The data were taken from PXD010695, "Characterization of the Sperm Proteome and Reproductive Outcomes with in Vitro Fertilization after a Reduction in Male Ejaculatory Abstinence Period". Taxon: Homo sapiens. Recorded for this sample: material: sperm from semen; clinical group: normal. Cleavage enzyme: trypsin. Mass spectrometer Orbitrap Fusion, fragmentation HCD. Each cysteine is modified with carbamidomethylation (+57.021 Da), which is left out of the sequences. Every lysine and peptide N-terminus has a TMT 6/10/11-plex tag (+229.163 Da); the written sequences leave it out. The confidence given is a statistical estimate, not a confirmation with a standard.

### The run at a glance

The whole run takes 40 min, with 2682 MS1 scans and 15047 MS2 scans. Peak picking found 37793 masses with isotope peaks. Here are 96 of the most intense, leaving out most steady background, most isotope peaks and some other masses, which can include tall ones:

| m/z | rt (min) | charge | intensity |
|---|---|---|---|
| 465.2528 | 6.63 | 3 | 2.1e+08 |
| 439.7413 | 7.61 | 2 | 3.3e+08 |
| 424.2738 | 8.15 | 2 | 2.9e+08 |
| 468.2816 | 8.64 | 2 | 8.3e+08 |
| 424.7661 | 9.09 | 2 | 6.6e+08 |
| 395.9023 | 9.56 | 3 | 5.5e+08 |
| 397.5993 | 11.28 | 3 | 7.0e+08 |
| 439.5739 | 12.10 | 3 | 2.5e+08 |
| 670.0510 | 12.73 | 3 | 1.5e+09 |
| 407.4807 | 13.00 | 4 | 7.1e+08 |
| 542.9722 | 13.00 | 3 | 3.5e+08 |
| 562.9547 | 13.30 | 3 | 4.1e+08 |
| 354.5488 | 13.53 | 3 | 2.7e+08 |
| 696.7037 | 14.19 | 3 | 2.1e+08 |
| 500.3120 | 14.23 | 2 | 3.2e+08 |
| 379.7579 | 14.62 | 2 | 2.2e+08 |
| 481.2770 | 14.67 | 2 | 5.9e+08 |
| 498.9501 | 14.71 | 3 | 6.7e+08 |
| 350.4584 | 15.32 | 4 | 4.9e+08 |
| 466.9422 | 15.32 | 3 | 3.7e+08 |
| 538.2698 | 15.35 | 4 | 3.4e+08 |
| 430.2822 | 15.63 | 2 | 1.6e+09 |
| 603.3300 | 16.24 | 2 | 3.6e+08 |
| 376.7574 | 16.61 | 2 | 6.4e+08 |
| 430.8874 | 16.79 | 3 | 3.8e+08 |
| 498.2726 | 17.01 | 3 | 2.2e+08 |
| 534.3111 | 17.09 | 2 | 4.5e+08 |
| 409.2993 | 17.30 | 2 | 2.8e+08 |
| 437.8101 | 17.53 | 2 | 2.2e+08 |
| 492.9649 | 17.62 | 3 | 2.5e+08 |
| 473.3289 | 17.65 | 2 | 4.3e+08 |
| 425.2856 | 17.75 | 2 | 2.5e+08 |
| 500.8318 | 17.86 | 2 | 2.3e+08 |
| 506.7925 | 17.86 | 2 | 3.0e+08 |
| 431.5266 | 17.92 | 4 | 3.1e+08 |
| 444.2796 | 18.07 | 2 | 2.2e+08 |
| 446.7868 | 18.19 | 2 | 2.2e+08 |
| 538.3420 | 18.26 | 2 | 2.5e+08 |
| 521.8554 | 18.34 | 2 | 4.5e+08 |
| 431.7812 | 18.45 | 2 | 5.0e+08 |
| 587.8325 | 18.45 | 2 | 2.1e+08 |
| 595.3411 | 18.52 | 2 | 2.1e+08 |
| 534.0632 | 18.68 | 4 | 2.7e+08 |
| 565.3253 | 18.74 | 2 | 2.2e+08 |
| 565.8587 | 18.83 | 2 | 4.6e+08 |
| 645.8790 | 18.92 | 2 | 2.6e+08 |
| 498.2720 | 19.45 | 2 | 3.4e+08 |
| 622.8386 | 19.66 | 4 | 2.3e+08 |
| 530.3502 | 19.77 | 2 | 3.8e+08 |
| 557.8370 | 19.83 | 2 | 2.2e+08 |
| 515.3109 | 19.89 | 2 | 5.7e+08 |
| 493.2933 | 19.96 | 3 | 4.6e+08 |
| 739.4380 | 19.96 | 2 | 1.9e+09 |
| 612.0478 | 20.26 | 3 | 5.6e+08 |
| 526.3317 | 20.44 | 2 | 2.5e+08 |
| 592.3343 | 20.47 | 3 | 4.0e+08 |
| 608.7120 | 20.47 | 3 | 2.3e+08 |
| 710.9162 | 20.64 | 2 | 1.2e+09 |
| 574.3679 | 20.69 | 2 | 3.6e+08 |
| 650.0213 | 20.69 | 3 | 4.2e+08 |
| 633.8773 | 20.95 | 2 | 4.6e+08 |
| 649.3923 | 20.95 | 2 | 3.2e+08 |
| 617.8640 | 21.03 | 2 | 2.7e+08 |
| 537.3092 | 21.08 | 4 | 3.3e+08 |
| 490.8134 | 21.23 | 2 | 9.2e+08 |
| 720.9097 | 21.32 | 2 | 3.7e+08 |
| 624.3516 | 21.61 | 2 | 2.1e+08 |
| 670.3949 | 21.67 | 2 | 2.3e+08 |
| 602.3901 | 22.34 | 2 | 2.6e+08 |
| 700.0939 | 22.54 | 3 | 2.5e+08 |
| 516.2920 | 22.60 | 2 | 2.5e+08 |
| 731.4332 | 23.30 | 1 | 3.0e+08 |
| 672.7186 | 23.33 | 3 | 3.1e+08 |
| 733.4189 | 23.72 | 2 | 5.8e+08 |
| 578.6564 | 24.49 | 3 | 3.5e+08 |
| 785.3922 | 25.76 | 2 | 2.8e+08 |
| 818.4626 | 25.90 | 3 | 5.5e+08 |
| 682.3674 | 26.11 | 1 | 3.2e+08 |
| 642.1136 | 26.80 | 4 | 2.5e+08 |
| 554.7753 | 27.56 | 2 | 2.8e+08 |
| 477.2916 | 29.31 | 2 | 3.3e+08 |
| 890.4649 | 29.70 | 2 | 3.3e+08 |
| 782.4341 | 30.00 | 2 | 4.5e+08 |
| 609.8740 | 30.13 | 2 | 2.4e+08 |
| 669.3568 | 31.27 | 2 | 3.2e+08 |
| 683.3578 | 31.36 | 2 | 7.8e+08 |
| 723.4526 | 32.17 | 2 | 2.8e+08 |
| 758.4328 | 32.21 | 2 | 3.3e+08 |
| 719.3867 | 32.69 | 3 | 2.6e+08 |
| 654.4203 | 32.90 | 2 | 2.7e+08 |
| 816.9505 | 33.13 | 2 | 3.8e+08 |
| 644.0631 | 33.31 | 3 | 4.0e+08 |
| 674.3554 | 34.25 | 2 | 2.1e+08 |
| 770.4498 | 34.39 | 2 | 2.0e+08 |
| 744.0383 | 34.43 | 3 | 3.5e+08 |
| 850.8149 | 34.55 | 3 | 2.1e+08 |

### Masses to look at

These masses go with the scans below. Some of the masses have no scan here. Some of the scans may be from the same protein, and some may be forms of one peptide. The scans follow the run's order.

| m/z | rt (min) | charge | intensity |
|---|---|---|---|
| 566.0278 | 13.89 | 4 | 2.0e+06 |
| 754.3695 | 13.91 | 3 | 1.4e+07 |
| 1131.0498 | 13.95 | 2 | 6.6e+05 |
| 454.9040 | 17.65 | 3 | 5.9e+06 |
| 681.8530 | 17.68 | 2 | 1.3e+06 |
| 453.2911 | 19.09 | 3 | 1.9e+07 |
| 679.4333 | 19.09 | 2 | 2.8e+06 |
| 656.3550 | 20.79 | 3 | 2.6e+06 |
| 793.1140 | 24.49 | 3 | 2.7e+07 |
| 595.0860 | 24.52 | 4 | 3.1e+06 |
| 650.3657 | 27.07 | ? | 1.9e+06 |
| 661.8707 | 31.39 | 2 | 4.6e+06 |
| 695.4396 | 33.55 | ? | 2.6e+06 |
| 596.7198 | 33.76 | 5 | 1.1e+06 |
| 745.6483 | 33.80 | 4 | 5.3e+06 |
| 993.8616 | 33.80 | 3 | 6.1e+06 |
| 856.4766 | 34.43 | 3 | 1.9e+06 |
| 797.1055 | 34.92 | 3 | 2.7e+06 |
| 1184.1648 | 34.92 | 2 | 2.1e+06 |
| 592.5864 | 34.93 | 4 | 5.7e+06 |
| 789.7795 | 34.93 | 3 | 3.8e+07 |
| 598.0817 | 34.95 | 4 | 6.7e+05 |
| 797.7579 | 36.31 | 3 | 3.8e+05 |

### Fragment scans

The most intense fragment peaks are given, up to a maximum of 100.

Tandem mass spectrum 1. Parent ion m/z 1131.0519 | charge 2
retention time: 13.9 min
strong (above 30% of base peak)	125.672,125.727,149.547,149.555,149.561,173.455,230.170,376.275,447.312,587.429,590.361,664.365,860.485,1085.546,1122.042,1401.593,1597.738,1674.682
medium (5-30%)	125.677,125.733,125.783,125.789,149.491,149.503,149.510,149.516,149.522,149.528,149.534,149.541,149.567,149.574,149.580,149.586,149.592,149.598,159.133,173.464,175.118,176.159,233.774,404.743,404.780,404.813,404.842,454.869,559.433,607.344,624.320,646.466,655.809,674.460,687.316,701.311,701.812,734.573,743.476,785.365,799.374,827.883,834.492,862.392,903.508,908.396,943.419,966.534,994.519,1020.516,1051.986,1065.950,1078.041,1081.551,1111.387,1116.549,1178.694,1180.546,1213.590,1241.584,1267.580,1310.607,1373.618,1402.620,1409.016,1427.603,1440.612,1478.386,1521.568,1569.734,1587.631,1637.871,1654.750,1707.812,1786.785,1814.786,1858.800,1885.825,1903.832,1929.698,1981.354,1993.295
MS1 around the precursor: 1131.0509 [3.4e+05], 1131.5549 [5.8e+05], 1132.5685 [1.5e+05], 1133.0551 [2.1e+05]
Candidate peptides:
  KSCCSCCPVGCAK [firm]
Source protein: Metallothionein-1X (MT1X, P80297) (or a close relative)
Identified fragments: whole tag 230.170 | y1 376.275 | y2 447.312 | a1 559.433 | b1 587.429 | y3 607.344 | a2 646.466 | y4 664.365 | b2 674.460 | b7^2 701.311 | b7^2 M+1 701.812 | b9^2 799.374 | b10^2 827.883 | b3 834.492 | y6 860.485 | b12^2 943.419 | b4 994.519 | y7 1020.516 | b5 1081.551 | parent-18^2 1122.042 | y8 1180.546 | a6 1213.590 | b6 1241.584 | y9 1267.580 | y10 1427.603 | a9 1569.734 | y11 1587.631 | b9 1597.738 | b10 1654.750 | y12 1674.682 | a11 1786.785 | b11 1814.786 | b12 1885.825

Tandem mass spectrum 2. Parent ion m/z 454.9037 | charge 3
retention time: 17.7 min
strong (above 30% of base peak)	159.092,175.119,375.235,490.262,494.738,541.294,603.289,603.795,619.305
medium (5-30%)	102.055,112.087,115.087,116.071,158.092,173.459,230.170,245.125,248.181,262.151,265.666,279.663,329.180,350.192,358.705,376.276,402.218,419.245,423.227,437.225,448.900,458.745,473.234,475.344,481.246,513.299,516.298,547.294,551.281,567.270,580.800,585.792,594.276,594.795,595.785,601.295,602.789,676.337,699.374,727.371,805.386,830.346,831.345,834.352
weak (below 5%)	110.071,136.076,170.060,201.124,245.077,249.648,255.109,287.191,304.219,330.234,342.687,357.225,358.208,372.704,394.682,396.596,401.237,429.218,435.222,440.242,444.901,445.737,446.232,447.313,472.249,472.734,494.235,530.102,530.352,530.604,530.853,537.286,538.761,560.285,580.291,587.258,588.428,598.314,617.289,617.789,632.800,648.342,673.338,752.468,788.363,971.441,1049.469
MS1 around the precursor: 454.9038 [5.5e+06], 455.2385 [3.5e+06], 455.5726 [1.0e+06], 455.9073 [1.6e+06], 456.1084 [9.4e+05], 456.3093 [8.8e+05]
Candidate peptides:
  GDRWEDLSR [firm]
Source protein: Translation initiation factor eIF2B subunit gamma (EIF2B3, Q9NR50)
Identified fragments: immonium E 102.055 | immonium R-17 112.087 | y1-17 158.092 | immonium W 159.092 | y1 175.119 | int LS 201.124 | whole tag 230.170 | int ED 245.077 | y2-17 245.125 | y2 262.151 | b3^2 279.663 | b1 287.191 | y3-18 357.225 | y3-17 358.208 | b4^2 372.704 | y3 375.235 | y6-17^2 394.682 | b2 402.218 | b5^2 437.225 | parent-18^3 448.900 | y4-18 472.249 | y7-17^2 472.734 | y4-17 473.234 | y7^2 481.246 | y4 490.262 | b6^2 494.738 | y8^2 538.761 | b3-17 541.294 | b7^2 551.281 | b8-18^2 585.792 | int DRWE 587.258 | b8^2 594.795 | y5-18 601.295 | y5 619.305 | b4-17 727.371 | y6-17 788.363 | y6 805.386 | b6-17 971.441

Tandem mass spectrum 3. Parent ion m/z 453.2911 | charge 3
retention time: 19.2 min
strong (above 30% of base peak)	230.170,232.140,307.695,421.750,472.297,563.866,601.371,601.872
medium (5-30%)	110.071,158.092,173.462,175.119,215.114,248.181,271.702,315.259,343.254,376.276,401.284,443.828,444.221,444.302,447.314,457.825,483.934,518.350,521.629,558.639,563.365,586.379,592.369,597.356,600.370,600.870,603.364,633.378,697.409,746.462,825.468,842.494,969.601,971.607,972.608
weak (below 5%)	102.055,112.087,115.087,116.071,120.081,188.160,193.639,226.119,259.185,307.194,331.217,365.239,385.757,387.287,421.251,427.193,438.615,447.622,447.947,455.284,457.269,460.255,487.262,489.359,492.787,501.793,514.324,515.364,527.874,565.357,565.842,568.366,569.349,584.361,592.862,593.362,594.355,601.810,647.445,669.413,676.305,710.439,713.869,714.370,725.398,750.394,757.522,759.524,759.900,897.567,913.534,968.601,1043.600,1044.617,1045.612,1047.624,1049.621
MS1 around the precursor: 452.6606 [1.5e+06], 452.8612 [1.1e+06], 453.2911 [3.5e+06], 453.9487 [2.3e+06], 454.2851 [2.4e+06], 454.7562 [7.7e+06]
Candidate peptides:
  TLKLPDGR [firm]
Source protein: Actin-like protein 9 (ACTL9, Q8TC94)
Identified fragments: immonium R-17 112.087 | y1-17 158.092 | y1 175.119 | y2-17 215.114 | whole tag 230.170 | y2 232.140 | b1 331.217 | b3^2 401.284 | y4-17 427.193 | y4 444.221 | b2 444.302 | b4^2 457.825 | y7^2 514.324 | b6^2 563.866

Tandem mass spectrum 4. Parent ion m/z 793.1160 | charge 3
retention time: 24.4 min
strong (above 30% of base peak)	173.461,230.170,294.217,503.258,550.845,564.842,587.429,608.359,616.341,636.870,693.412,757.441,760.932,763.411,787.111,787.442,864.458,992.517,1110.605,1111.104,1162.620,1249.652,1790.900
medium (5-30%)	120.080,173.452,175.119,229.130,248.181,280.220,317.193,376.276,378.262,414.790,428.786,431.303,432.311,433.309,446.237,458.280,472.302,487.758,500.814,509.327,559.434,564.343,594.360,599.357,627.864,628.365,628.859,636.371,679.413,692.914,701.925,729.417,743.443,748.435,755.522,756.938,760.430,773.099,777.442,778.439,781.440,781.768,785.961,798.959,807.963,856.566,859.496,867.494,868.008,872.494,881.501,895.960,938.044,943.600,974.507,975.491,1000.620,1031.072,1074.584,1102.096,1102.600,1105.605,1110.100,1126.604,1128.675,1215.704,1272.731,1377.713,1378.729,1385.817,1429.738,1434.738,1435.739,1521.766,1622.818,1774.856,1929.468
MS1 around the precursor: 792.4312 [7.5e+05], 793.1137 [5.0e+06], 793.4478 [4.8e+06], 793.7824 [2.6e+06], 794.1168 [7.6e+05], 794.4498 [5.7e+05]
Candidate peptides:
  KPATSGQSGLQTFIGEAAR [firm]
Source protein: Actin-like protein 9 (ACTL9, Q8TC94)
Identified fragments: immonium F 120.080 | y1 175.119 | y2-17 229.130 | whole tag 230.170 | b1^2 294.217 | y3 317.193 | b3^2 378.262 | b4^2 428.786 | y4 446.237 | b5^2 472.302 | y9-18^2 487.758 | b6^2 500.814 | y5 503.258 | a1 559.434 | b7^2 564.842 | b1 587.429 | b8-18^2 599.357 | b8^2 608.359 | y6 616.341 | b9-18^2 627.864 | b9-18^2 M+1 628.365 | b9^2 636.870 | b10^2 693.412 | b11-18^2 748.435 | b3 755.522 | b11^2 757.441 | y7 763.411 | parent-18^3 787.111 | parent-17^3 787.442 | b12-18^2 798.959 | b12^2 807.963 | b4 856.566 | y8 864.458 | b13-18^2 872.494 | b13^2 881.501 | y18^2 895.960 | b14^2 938.044 | b5 943.600 | y9-18 974.507 | y9-17 975.491 | y9 992.517 | b6 1000.620 | b16^2 1031.072 | y10 1105.605 | b7 1128.675 | y11 1162.620 | b8 1215.704 | y12 1249.652 | b9 1272.731 | y13 1377.713 | b10 1385.817 | y14 1434.738 | y14 M+1 1435.739 | y15 1521.766 | y16 1622.818 | y18 1790.900

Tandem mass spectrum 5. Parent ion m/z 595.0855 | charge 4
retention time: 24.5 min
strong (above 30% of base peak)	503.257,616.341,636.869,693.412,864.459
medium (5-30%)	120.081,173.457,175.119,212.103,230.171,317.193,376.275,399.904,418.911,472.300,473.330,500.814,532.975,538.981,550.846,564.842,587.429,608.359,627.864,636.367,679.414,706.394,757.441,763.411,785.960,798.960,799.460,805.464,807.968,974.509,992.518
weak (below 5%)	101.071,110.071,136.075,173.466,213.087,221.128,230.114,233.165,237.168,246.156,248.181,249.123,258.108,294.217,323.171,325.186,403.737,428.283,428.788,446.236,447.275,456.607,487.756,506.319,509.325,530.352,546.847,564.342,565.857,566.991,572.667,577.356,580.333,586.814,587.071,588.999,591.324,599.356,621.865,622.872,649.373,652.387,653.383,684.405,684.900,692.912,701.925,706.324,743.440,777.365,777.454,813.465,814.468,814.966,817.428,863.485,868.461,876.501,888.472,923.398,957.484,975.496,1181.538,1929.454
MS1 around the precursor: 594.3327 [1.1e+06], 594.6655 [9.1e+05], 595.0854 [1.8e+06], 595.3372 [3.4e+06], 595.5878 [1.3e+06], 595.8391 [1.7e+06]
The same neutral mass as scan 4, at another charge and at about the same time. The peaks in common include that scan's y1, y3, y4, y5, y6, y7, y8 and y9.
Candidate peptides:
  KPATSGQSGLQTFIGEAAR [firm]
Source protein: Actin-like protein 9 (ACTL9, Q8TC94)
Identified fragments: immonium Q 101.071 | immonium F 120.081 | y1 175.119 | int QT-18 212.103 | int TF-28 221.128 | int QT 230.114 | whole tag 230.171 | y2 246.156 | int TF 249.123 | int GEA 258.108 | b1^2 294.217 | y3 317.193 | b4^2 428.788 | y4 446.236 | b5^2 472.300 | y9-18^2 487.756 | b6^2 500.814 | y5 503.257 | b7^2 564.842 | b1 587.429 | b8-18^2 599.356 | b8^2 608.359 | y6 616.341 | b9-18^2 627.864 | b9^2 636.869 | b10-18^2 684.405 | b10-17^2 684.900 | b10^2 693.412 | b11^2 757.441 | y7 763.411 | b12-18^2 798.960 | b12-18^2 M+1 799.460 | b12^2 807.968 | y8 864.459 | y9-18 974.509 | y9-17 975.496 | y9 992.518

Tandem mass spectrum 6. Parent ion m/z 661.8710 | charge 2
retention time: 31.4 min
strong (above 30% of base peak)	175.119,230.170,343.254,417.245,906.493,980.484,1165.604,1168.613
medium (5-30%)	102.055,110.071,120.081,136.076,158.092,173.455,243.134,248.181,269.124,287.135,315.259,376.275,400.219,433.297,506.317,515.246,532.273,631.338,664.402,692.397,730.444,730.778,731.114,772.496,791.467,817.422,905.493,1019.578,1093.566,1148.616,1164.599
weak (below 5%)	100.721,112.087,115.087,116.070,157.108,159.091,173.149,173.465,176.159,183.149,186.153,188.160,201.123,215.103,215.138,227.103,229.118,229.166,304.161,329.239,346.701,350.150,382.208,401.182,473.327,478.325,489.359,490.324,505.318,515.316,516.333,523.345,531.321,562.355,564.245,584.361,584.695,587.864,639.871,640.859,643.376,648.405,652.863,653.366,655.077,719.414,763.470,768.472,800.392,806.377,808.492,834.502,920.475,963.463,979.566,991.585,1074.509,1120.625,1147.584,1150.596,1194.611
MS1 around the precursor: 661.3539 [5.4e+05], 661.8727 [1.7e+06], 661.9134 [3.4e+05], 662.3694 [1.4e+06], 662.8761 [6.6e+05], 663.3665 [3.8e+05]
Candidate peptides:
  IYWVDLER [firm]
Source protein: Pro-epidermal growth factor (EGF, P01133)
Identified fragments: immonium E 102.055 | immonium R-17 112.087 | immonium Y 136.076 | y1-18 157.108 | y1-17 158.092 | immonium W 159.091 | y1 175.119 | int DL-28 201.123 | int VD 215.103 | int LE-28 215.138 | int DL 229.118 | whole tag 230.170 | int LE 243.134 | y2-17 287.135 | y2 304.161 | a1 315.259 | b1 343.254 | int YW 350.150 | y3-17 400.219 | int WVD 401.182 | y3 417.245 | a2 478.325 | b2 506.317 | y4-17 515.246 | y4 532.273 | int YWVD 564.245 | y5 631.338 | parent-18^2 652.863 | parent-18^2 M+1 653.366 | a3 664.402 | b3 692.397 | a4 763.470 | b4 791.467 | y6-17 800.392 | y6 817.422 | b5 906.493 | y7-17 963.463 | y7 980.484 | a6 991.585 | b6 1019.578 | a7 1120.625 | b7 1148.616

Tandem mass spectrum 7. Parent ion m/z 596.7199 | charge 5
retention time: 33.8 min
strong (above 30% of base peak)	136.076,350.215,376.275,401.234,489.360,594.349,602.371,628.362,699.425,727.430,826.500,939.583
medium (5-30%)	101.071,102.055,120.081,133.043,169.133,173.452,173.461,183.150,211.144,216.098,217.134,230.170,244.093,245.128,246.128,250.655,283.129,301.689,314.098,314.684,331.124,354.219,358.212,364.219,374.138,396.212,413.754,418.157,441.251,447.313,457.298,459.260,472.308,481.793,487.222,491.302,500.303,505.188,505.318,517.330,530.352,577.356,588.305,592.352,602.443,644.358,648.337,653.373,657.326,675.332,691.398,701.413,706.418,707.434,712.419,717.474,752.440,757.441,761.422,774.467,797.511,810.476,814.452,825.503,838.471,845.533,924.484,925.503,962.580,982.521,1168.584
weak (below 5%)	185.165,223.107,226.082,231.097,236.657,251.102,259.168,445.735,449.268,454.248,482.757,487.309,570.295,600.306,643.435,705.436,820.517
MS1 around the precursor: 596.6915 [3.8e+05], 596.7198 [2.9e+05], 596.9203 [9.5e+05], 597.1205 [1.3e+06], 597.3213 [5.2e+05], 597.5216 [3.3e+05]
Candidate peptides:
  GNVQVVIPFLTESYSSSQDPPEK [firm]
Source protein: Ubiquitin-like modifier-activating enzyme 1 (UBA1, P22314)
Identified fragments: immonium Q 101.071 | immonium E 102.055 | immonium F 120.081 | immonium Y 136.076 | int IP-28 183.150 | int IP 211.144 | int SQ 216.098 | int PF-28 217.134 | int SY-28 223.107 | whole tag 230.170 | int TE 231.097 | int QD 244.093 | int PF 245.128 | int SY 251.102 | y3^2 301.689 | int SQD 331.124 | y4^2 350.215 | int IPF 358.212 | y1 376.275 | b2 401.234 | int SSQD 418.157 | int PFLT 459.260 | a3 472.308 | y2-18 487.309 | b3 500.303 | y2 505.318 | int PFLTE 588.305 | y3 602.371 | b4 628.362 | int PFLTES 675.332 | y4 699.425 | b5 727.430 | y5 814.452 | b6 826.500 | b7 939.583

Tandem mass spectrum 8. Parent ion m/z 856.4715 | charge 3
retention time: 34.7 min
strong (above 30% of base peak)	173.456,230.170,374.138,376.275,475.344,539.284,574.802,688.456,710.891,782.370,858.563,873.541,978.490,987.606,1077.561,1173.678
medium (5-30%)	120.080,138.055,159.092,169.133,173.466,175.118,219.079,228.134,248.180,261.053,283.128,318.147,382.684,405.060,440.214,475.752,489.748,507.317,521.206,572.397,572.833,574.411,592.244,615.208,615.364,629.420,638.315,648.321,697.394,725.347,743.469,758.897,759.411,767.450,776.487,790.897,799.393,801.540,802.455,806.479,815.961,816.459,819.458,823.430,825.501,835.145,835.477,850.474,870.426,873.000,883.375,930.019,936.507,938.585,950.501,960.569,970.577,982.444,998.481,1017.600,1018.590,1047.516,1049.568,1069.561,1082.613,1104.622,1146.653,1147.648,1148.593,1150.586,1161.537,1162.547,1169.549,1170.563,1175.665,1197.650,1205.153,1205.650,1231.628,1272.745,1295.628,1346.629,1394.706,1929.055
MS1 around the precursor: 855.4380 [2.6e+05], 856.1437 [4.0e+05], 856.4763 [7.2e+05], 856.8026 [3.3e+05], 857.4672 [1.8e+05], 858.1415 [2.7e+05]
Candidate peptides:
  YMNSGPVVAM[+15.9949]VWEGLNVVK [good]
Source protein: Nucleoside diphosphate kinase B (NME2, P22392) (or a close relative)
Identified fragments: immonium W 159.092 | whole tag 230.170 | int VAM[+15.9949] 318.147 | y1 376.275 | y2 475.344 | y3 574.411 | b3 638.315 | y4 688.456 | b4 725.347 | b5 782.370 | y5 801.540 | y6 858.563 | a7 950.501 | y7-17 970.577 | b7 978.490 | y7 987.606 | a8 1049.568 | b8 1077.561 | b9 1148.593 | y8 1173.678 | b10-64 1231.628 | y9 1272.745 | b10 1295.628 | b11 1394.706

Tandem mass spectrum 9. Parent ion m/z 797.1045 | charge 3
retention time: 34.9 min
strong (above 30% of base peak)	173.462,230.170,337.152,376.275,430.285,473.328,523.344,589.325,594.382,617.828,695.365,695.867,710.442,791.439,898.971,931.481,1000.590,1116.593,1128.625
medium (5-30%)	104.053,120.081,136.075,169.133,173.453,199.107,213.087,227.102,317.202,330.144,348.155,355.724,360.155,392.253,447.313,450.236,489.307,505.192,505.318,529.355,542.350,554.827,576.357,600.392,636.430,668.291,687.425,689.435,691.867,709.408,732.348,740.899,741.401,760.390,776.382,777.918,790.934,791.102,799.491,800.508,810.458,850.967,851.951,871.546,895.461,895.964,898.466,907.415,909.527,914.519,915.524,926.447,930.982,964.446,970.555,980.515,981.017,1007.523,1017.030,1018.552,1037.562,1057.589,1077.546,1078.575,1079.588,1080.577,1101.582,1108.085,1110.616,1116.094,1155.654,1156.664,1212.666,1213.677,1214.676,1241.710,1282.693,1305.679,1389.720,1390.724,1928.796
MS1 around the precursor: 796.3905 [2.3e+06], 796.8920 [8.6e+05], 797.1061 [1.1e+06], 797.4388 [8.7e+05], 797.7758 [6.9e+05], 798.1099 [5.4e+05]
Candidate peptides:
  SLVASLAEPDFVVTDFAK plus a sodium ion in place of a proton (+21.982 Da), site not determined [good]
Source protein: Ubiquitin-like modifier-activating enzyme 1 (UBA1, P22314)
Identified fragments: immonium F 120.081 | whole tag 230.170 | b1 317.202 | y1 376.275 | b2 430.285 | y2 447.313 | b3 529.355 | y3 594.382 | b4 600.392 | b5 687.425 | y10^2 695.365 | y10^2 M+1 695.867 | y4 709.408 | parent-18^3 791.102 | b6 800.508 | y5 810.458 | y13^2 851.951 | b7 871.546 | y14^2 895.461 | y14^2 M+1 895.964 | y6 909.527 | y15^2 930.982 | y16^2 980.515 | y16^2 M+1 981.017 | b8 1000.590 | y8 1155.654 | y8 M+1 1156.664 | y10 1389.720 | y10 M+1 1390.724

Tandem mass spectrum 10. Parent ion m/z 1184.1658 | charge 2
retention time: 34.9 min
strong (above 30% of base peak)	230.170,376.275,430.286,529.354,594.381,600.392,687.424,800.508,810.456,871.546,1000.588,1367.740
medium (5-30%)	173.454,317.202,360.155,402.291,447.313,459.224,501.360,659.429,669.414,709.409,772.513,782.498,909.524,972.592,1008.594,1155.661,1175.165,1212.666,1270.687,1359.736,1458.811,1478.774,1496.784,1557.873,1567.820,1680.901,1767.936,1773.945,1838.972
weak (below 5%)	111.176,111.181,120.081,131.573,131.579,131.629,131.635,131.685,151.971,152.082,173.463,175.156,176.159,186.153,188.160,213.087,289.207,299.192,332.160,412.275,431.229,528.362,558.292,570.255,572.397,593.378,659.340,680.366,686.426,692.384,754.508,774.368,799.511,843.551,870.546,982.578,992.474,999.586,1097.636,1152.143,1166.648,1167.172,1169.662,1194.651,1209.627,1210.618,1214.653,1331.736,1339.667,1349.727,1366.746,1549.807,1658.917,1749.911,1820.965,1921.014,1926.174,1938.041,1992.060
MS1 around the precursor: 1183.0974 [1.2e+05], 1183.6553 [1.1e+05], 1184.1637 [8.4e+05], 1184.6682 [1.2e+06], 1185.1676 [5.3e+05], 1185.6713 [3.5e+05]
Against scan 9, the neutral mass is about 21.97 Da lighter. Recurring here: that scan's b8, y1, y2, y3, y4, y5, y6 and y8. Shifted by that mass: scan 9's y10 to 1367.740.
Candidate peptides:
  SLVASLAEPDFVVTDFAK [firm]
Source protein: Ubiquitin-like modifier-activating enzyme 1 (UBA1, P22314)
Identified fragments: immonium F 120.081 | int PD 213.087 | whole tag 230.170 | a1 289.207 | b1 317.202 | int PDF 360.155 | y1 376.275 | a2 402.291 | b2-18 412.275 | b2 430.286 | y2 447.313 | int PDFV 459.224 | a3 501.360 | b3 529.354 | int PDFVV 558.292 | a4 572.397 | y3 594.381 | b4 600.392 | int PDFVVT 659.340 | a5 659.429 | b5-18 669.414 | b5 687.424 | y4-17 692.384 | y4 709.409 | a6 772.513 | b6-18 782.498 | b6 800.508 | y5 810.456 | a7 843.551 | b7 871.546 | y6 909.524 | a8 972.592 | b8-18 982.578 | b8 1000.588 | y7 1008.594 | b9 1097.636 | y8 1155.661 | parent-18^2 1175.165 | b10-18 1194.651 | b10 1212.666 | y9 1270.687 | a11 1331.736 | y10-18 1349.727 | b11 1359.736 | y10 1367.740 | b12 1458.811 | y11-18 1478.774 | y11 1496.784 | y12-18 1549.807 | b13 1557.873 | y12 1567.820 | b14 1658.917 | y13 1680.901 | y14-18 1749.911 | y14 1767.936 | b15 1773.945 | y15-18 1820.965 | y15 1838.972 | b16 1921.014 | y16 1938.041 | b17 1992.060

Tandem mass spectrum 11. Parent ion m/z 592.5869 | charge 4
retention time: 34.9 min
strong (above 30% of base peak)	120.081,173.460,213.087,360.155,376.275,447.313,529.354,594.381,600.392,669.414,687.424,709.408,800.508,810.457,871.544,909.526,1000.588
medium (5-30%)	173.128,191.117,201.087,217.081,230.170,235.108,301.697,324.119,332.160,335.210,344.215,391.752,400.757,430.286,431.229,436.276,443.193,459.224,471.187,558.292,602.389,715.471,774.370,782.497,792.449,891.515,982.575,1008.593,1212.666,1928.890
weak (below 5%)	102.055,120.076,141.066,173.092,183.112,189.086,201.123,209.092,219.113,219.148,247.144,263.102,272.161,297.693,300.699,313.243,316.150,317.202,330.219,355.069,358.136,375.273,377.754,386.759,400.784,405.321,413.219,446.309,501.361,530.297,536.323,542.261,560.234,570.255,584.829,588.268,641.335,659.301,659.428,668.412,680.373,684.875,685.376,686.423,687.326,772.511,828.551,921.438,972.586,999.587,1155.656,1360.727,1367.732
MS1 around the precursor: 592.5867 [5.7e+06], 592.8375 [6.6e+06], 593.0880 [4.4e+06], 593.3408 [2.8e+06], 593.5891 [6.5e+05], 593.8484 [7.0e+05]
The same neutral mass as scan 10, in a different charge state and at about the same time. Recurring here: that scan's y2, y3, y4, y5, y6, y7, y8 and y10.
Candidate peptides:
  SLVASLAEPDFVVTDFAK [firm]
Source protein: Ubiquitin-like modifier-activating enzyme 1 (UBA1, P22314)
Identified fragments: immonium E 102.055 | immonium F 120.081 | int AE-28 173.092 | int SL-28 173.128 | int SL-18 183.112 | int TD-28 189.086 | int FA-28 191.117 | int AE 201.087 | int SL 201.123 | int PD 213.087 | int TD 217.081 | int FA 219.113 | int FV-28 219.148 | whole tag 230.170 | int DF-28 235.108 | int FV 247.144 | int DF 263.102 | int ASL 272.161 | y3^2 297.693 | int VTD 316.150 | b1 317.202 | int PDF 360.155 | y1 376.275 | b2 430.286 | y2 447.313 | int PDFV 459.224 | a3 501.361 | b3 529.354 | int PDFVV 558.292 | y3 594.381 | b4 600.392 | a5 659.428 | b5-18 669.414 | b5 687.424 | y4 709.408 | a6 772.511 | b6-18 782.497 | y5-18 792.449 | b6 800.508 | y5 810.457 | b7 871.544 | y6-18 891.515 | y6 909.526 | a8 972.586 | b8-18 982.575 | b8 1000.588 | y7 1008.593 | y8 1155.656 | b10 1212.666 | y10 1367.732

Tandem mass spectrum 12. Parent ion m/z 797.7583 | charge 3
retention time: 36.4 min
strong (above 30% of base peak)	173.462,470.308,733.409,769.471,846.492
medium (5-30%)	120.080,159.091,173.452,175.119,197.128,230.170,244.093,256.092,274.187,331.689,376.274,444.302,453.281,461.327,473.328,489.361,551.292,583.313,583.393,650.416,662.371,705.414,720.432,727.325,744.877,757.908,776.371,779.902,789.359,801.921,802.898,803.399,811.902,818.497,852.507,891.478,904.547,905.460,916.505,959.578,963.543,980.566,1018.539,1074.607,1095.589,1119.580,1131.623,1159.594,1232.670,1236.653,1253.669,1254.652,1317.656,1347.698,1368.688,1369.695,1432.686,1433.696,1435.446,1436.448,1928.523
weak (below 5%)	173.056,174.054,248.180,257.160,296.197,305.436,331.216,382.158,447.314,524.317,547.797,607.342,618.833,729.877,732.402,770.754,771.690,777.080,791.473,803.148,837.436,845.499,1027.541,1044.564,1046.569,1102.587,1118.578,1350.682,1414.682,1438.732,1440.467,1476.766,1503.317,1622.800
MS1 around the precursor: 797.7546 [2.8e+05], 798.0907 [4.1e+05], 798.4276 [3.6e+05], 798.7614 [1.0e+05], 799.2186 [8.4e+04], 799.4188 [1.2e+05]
Candidate peptides:
  TLW[+31.9898]AILDGTDQM[+15.9949]WLPVVR [good]
Source protein: Phosphoglycerate mutase 2 (PGAM2, P15259)
Identified fragments: immonium W 159.091 | int DG 173.056 | y1 175.119 | int PV 197.128 | whole tag 230.170 | int DQ 244.093 | y2-17 257.160 | y2 274.187 | int PVV 296.197 | b1 331.216 | b2 444.302 | y4-17 453.281 | y4 470.308 | y5 583.393 | b3 662.371 | a4 705.414 | b4 733.409 | y6 769.471 | a5 818.497 | b5 846.492 | y7-64 852.507 | y7 916.505 | b6 959.578 | y8-64 980.566 | y8-17 1027.541 | y8 1044.564 | b7 1074.607 | y9-64 1095.589 | b8 1131.623 | y9 1159.594 | b9 1232.670 | y11-64 1253.669 | y11 1317.656 | b10 1347.698 | y12-64 1368.688 | y12-64 M+1 1369.695 | y12-18 1414.682 | y12 1432.686 | y12 M+1 1433.696 | b12 1622.800

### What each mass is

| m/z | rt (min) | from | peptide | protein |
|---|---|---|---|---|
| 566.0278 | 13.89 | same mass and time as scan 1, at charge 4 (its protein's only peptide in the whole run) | KSCCSCCPVGCAK | MT1X (or a close relative) (rests on one peptide) |
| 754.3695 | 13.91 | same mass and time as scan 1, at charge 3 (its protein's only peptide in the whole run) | KSCCSCCPVGCAK | MT1X (or a close relative) (rests on one peptide) |
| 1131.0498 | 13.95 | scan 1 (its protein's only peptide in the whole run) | KSCCSCCPVGCAK | MT1X (or a close relative) (rests on one peptide) |
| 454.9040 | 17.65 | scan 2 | GDRWEDLSR | EIF2B3 |
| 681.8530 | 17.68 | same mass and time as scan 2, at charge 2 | GDRWEDLSR | EIF2B3 |
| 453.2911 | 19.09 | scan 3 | TLKLPDGR | ACTL9 |
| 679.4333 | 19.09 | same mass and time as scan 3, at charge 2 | TLKLPDGR | ACTL9 |
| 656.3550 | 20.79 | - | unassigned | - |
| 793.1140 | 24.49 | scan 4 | KPATSGQSGLQTFIGEAAR | ACTL9 |
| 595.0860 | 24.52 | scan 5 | KPATSGQSGLQTFIGEAAR | ACTL9 |
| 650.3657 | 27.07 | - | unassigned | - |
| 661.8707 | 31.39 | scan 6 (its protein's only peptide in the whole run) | IYWVDLER | EGF (rests on one peptide) |
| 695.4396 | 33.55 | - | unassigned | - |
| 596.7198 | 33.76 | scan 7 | GNVQVVIPFLTESYSSSQDPPEK | UBA1 |
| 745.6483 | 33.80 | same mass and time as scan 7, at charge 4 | GNVQVVIPFLTESYSSSQDPPEK | UBA1 |
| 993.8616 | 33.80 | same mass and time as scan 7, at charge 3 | GNVQVVIPFLTESYSSSQDPPEK | UBA1 |
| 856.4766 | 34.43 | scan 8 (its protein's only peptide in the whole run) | YMNSGPVVAM[+15.9949]VWEGLNVVK | NME2 (or a close relative) (rests on one peptide) |
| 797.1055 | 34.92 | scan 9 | SLVASLAEPDFVVTDFAK with a sodium ion in place of a proton (+21.982 Da); the site is not settled | UBA1 |
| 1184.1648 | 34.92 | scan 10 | SLVASLAEPDFVVTDFAK | UBA1 |
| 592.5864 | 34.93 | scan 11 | SLVASLAEPDFVVTDFAK | UBA1 |
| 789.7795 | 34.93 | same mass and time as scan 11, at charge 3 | SLVASLAEPDFVVTDFAK | UBA1 |
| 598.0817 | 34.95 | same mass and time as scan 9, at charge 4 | SLVASLAEPDFVVTDFAK and a sodium ion in place of a proton (+21.982 Da), position not fixed by the fragments | UBA1 |
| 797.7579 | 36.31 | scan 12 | TLW[+31.9898]AILDGTDQM[+15.9949]WLPVVR | PGAM2 |

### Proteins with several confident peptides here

- Scans 3, 4 and 5: 2 peptides of Actin-like protein 9 (ACTL9, Q8TC94). These scans cover residues 85-103 and 279-286 of its 416 residues.
- Scans 7, 9, 10 and 11: 2 peptides of Ubiquitin-like modifier-activating enzyme 1 (UBA1, P22314). These scans cover residues 305-322 and 605-627 of its 1058 residues.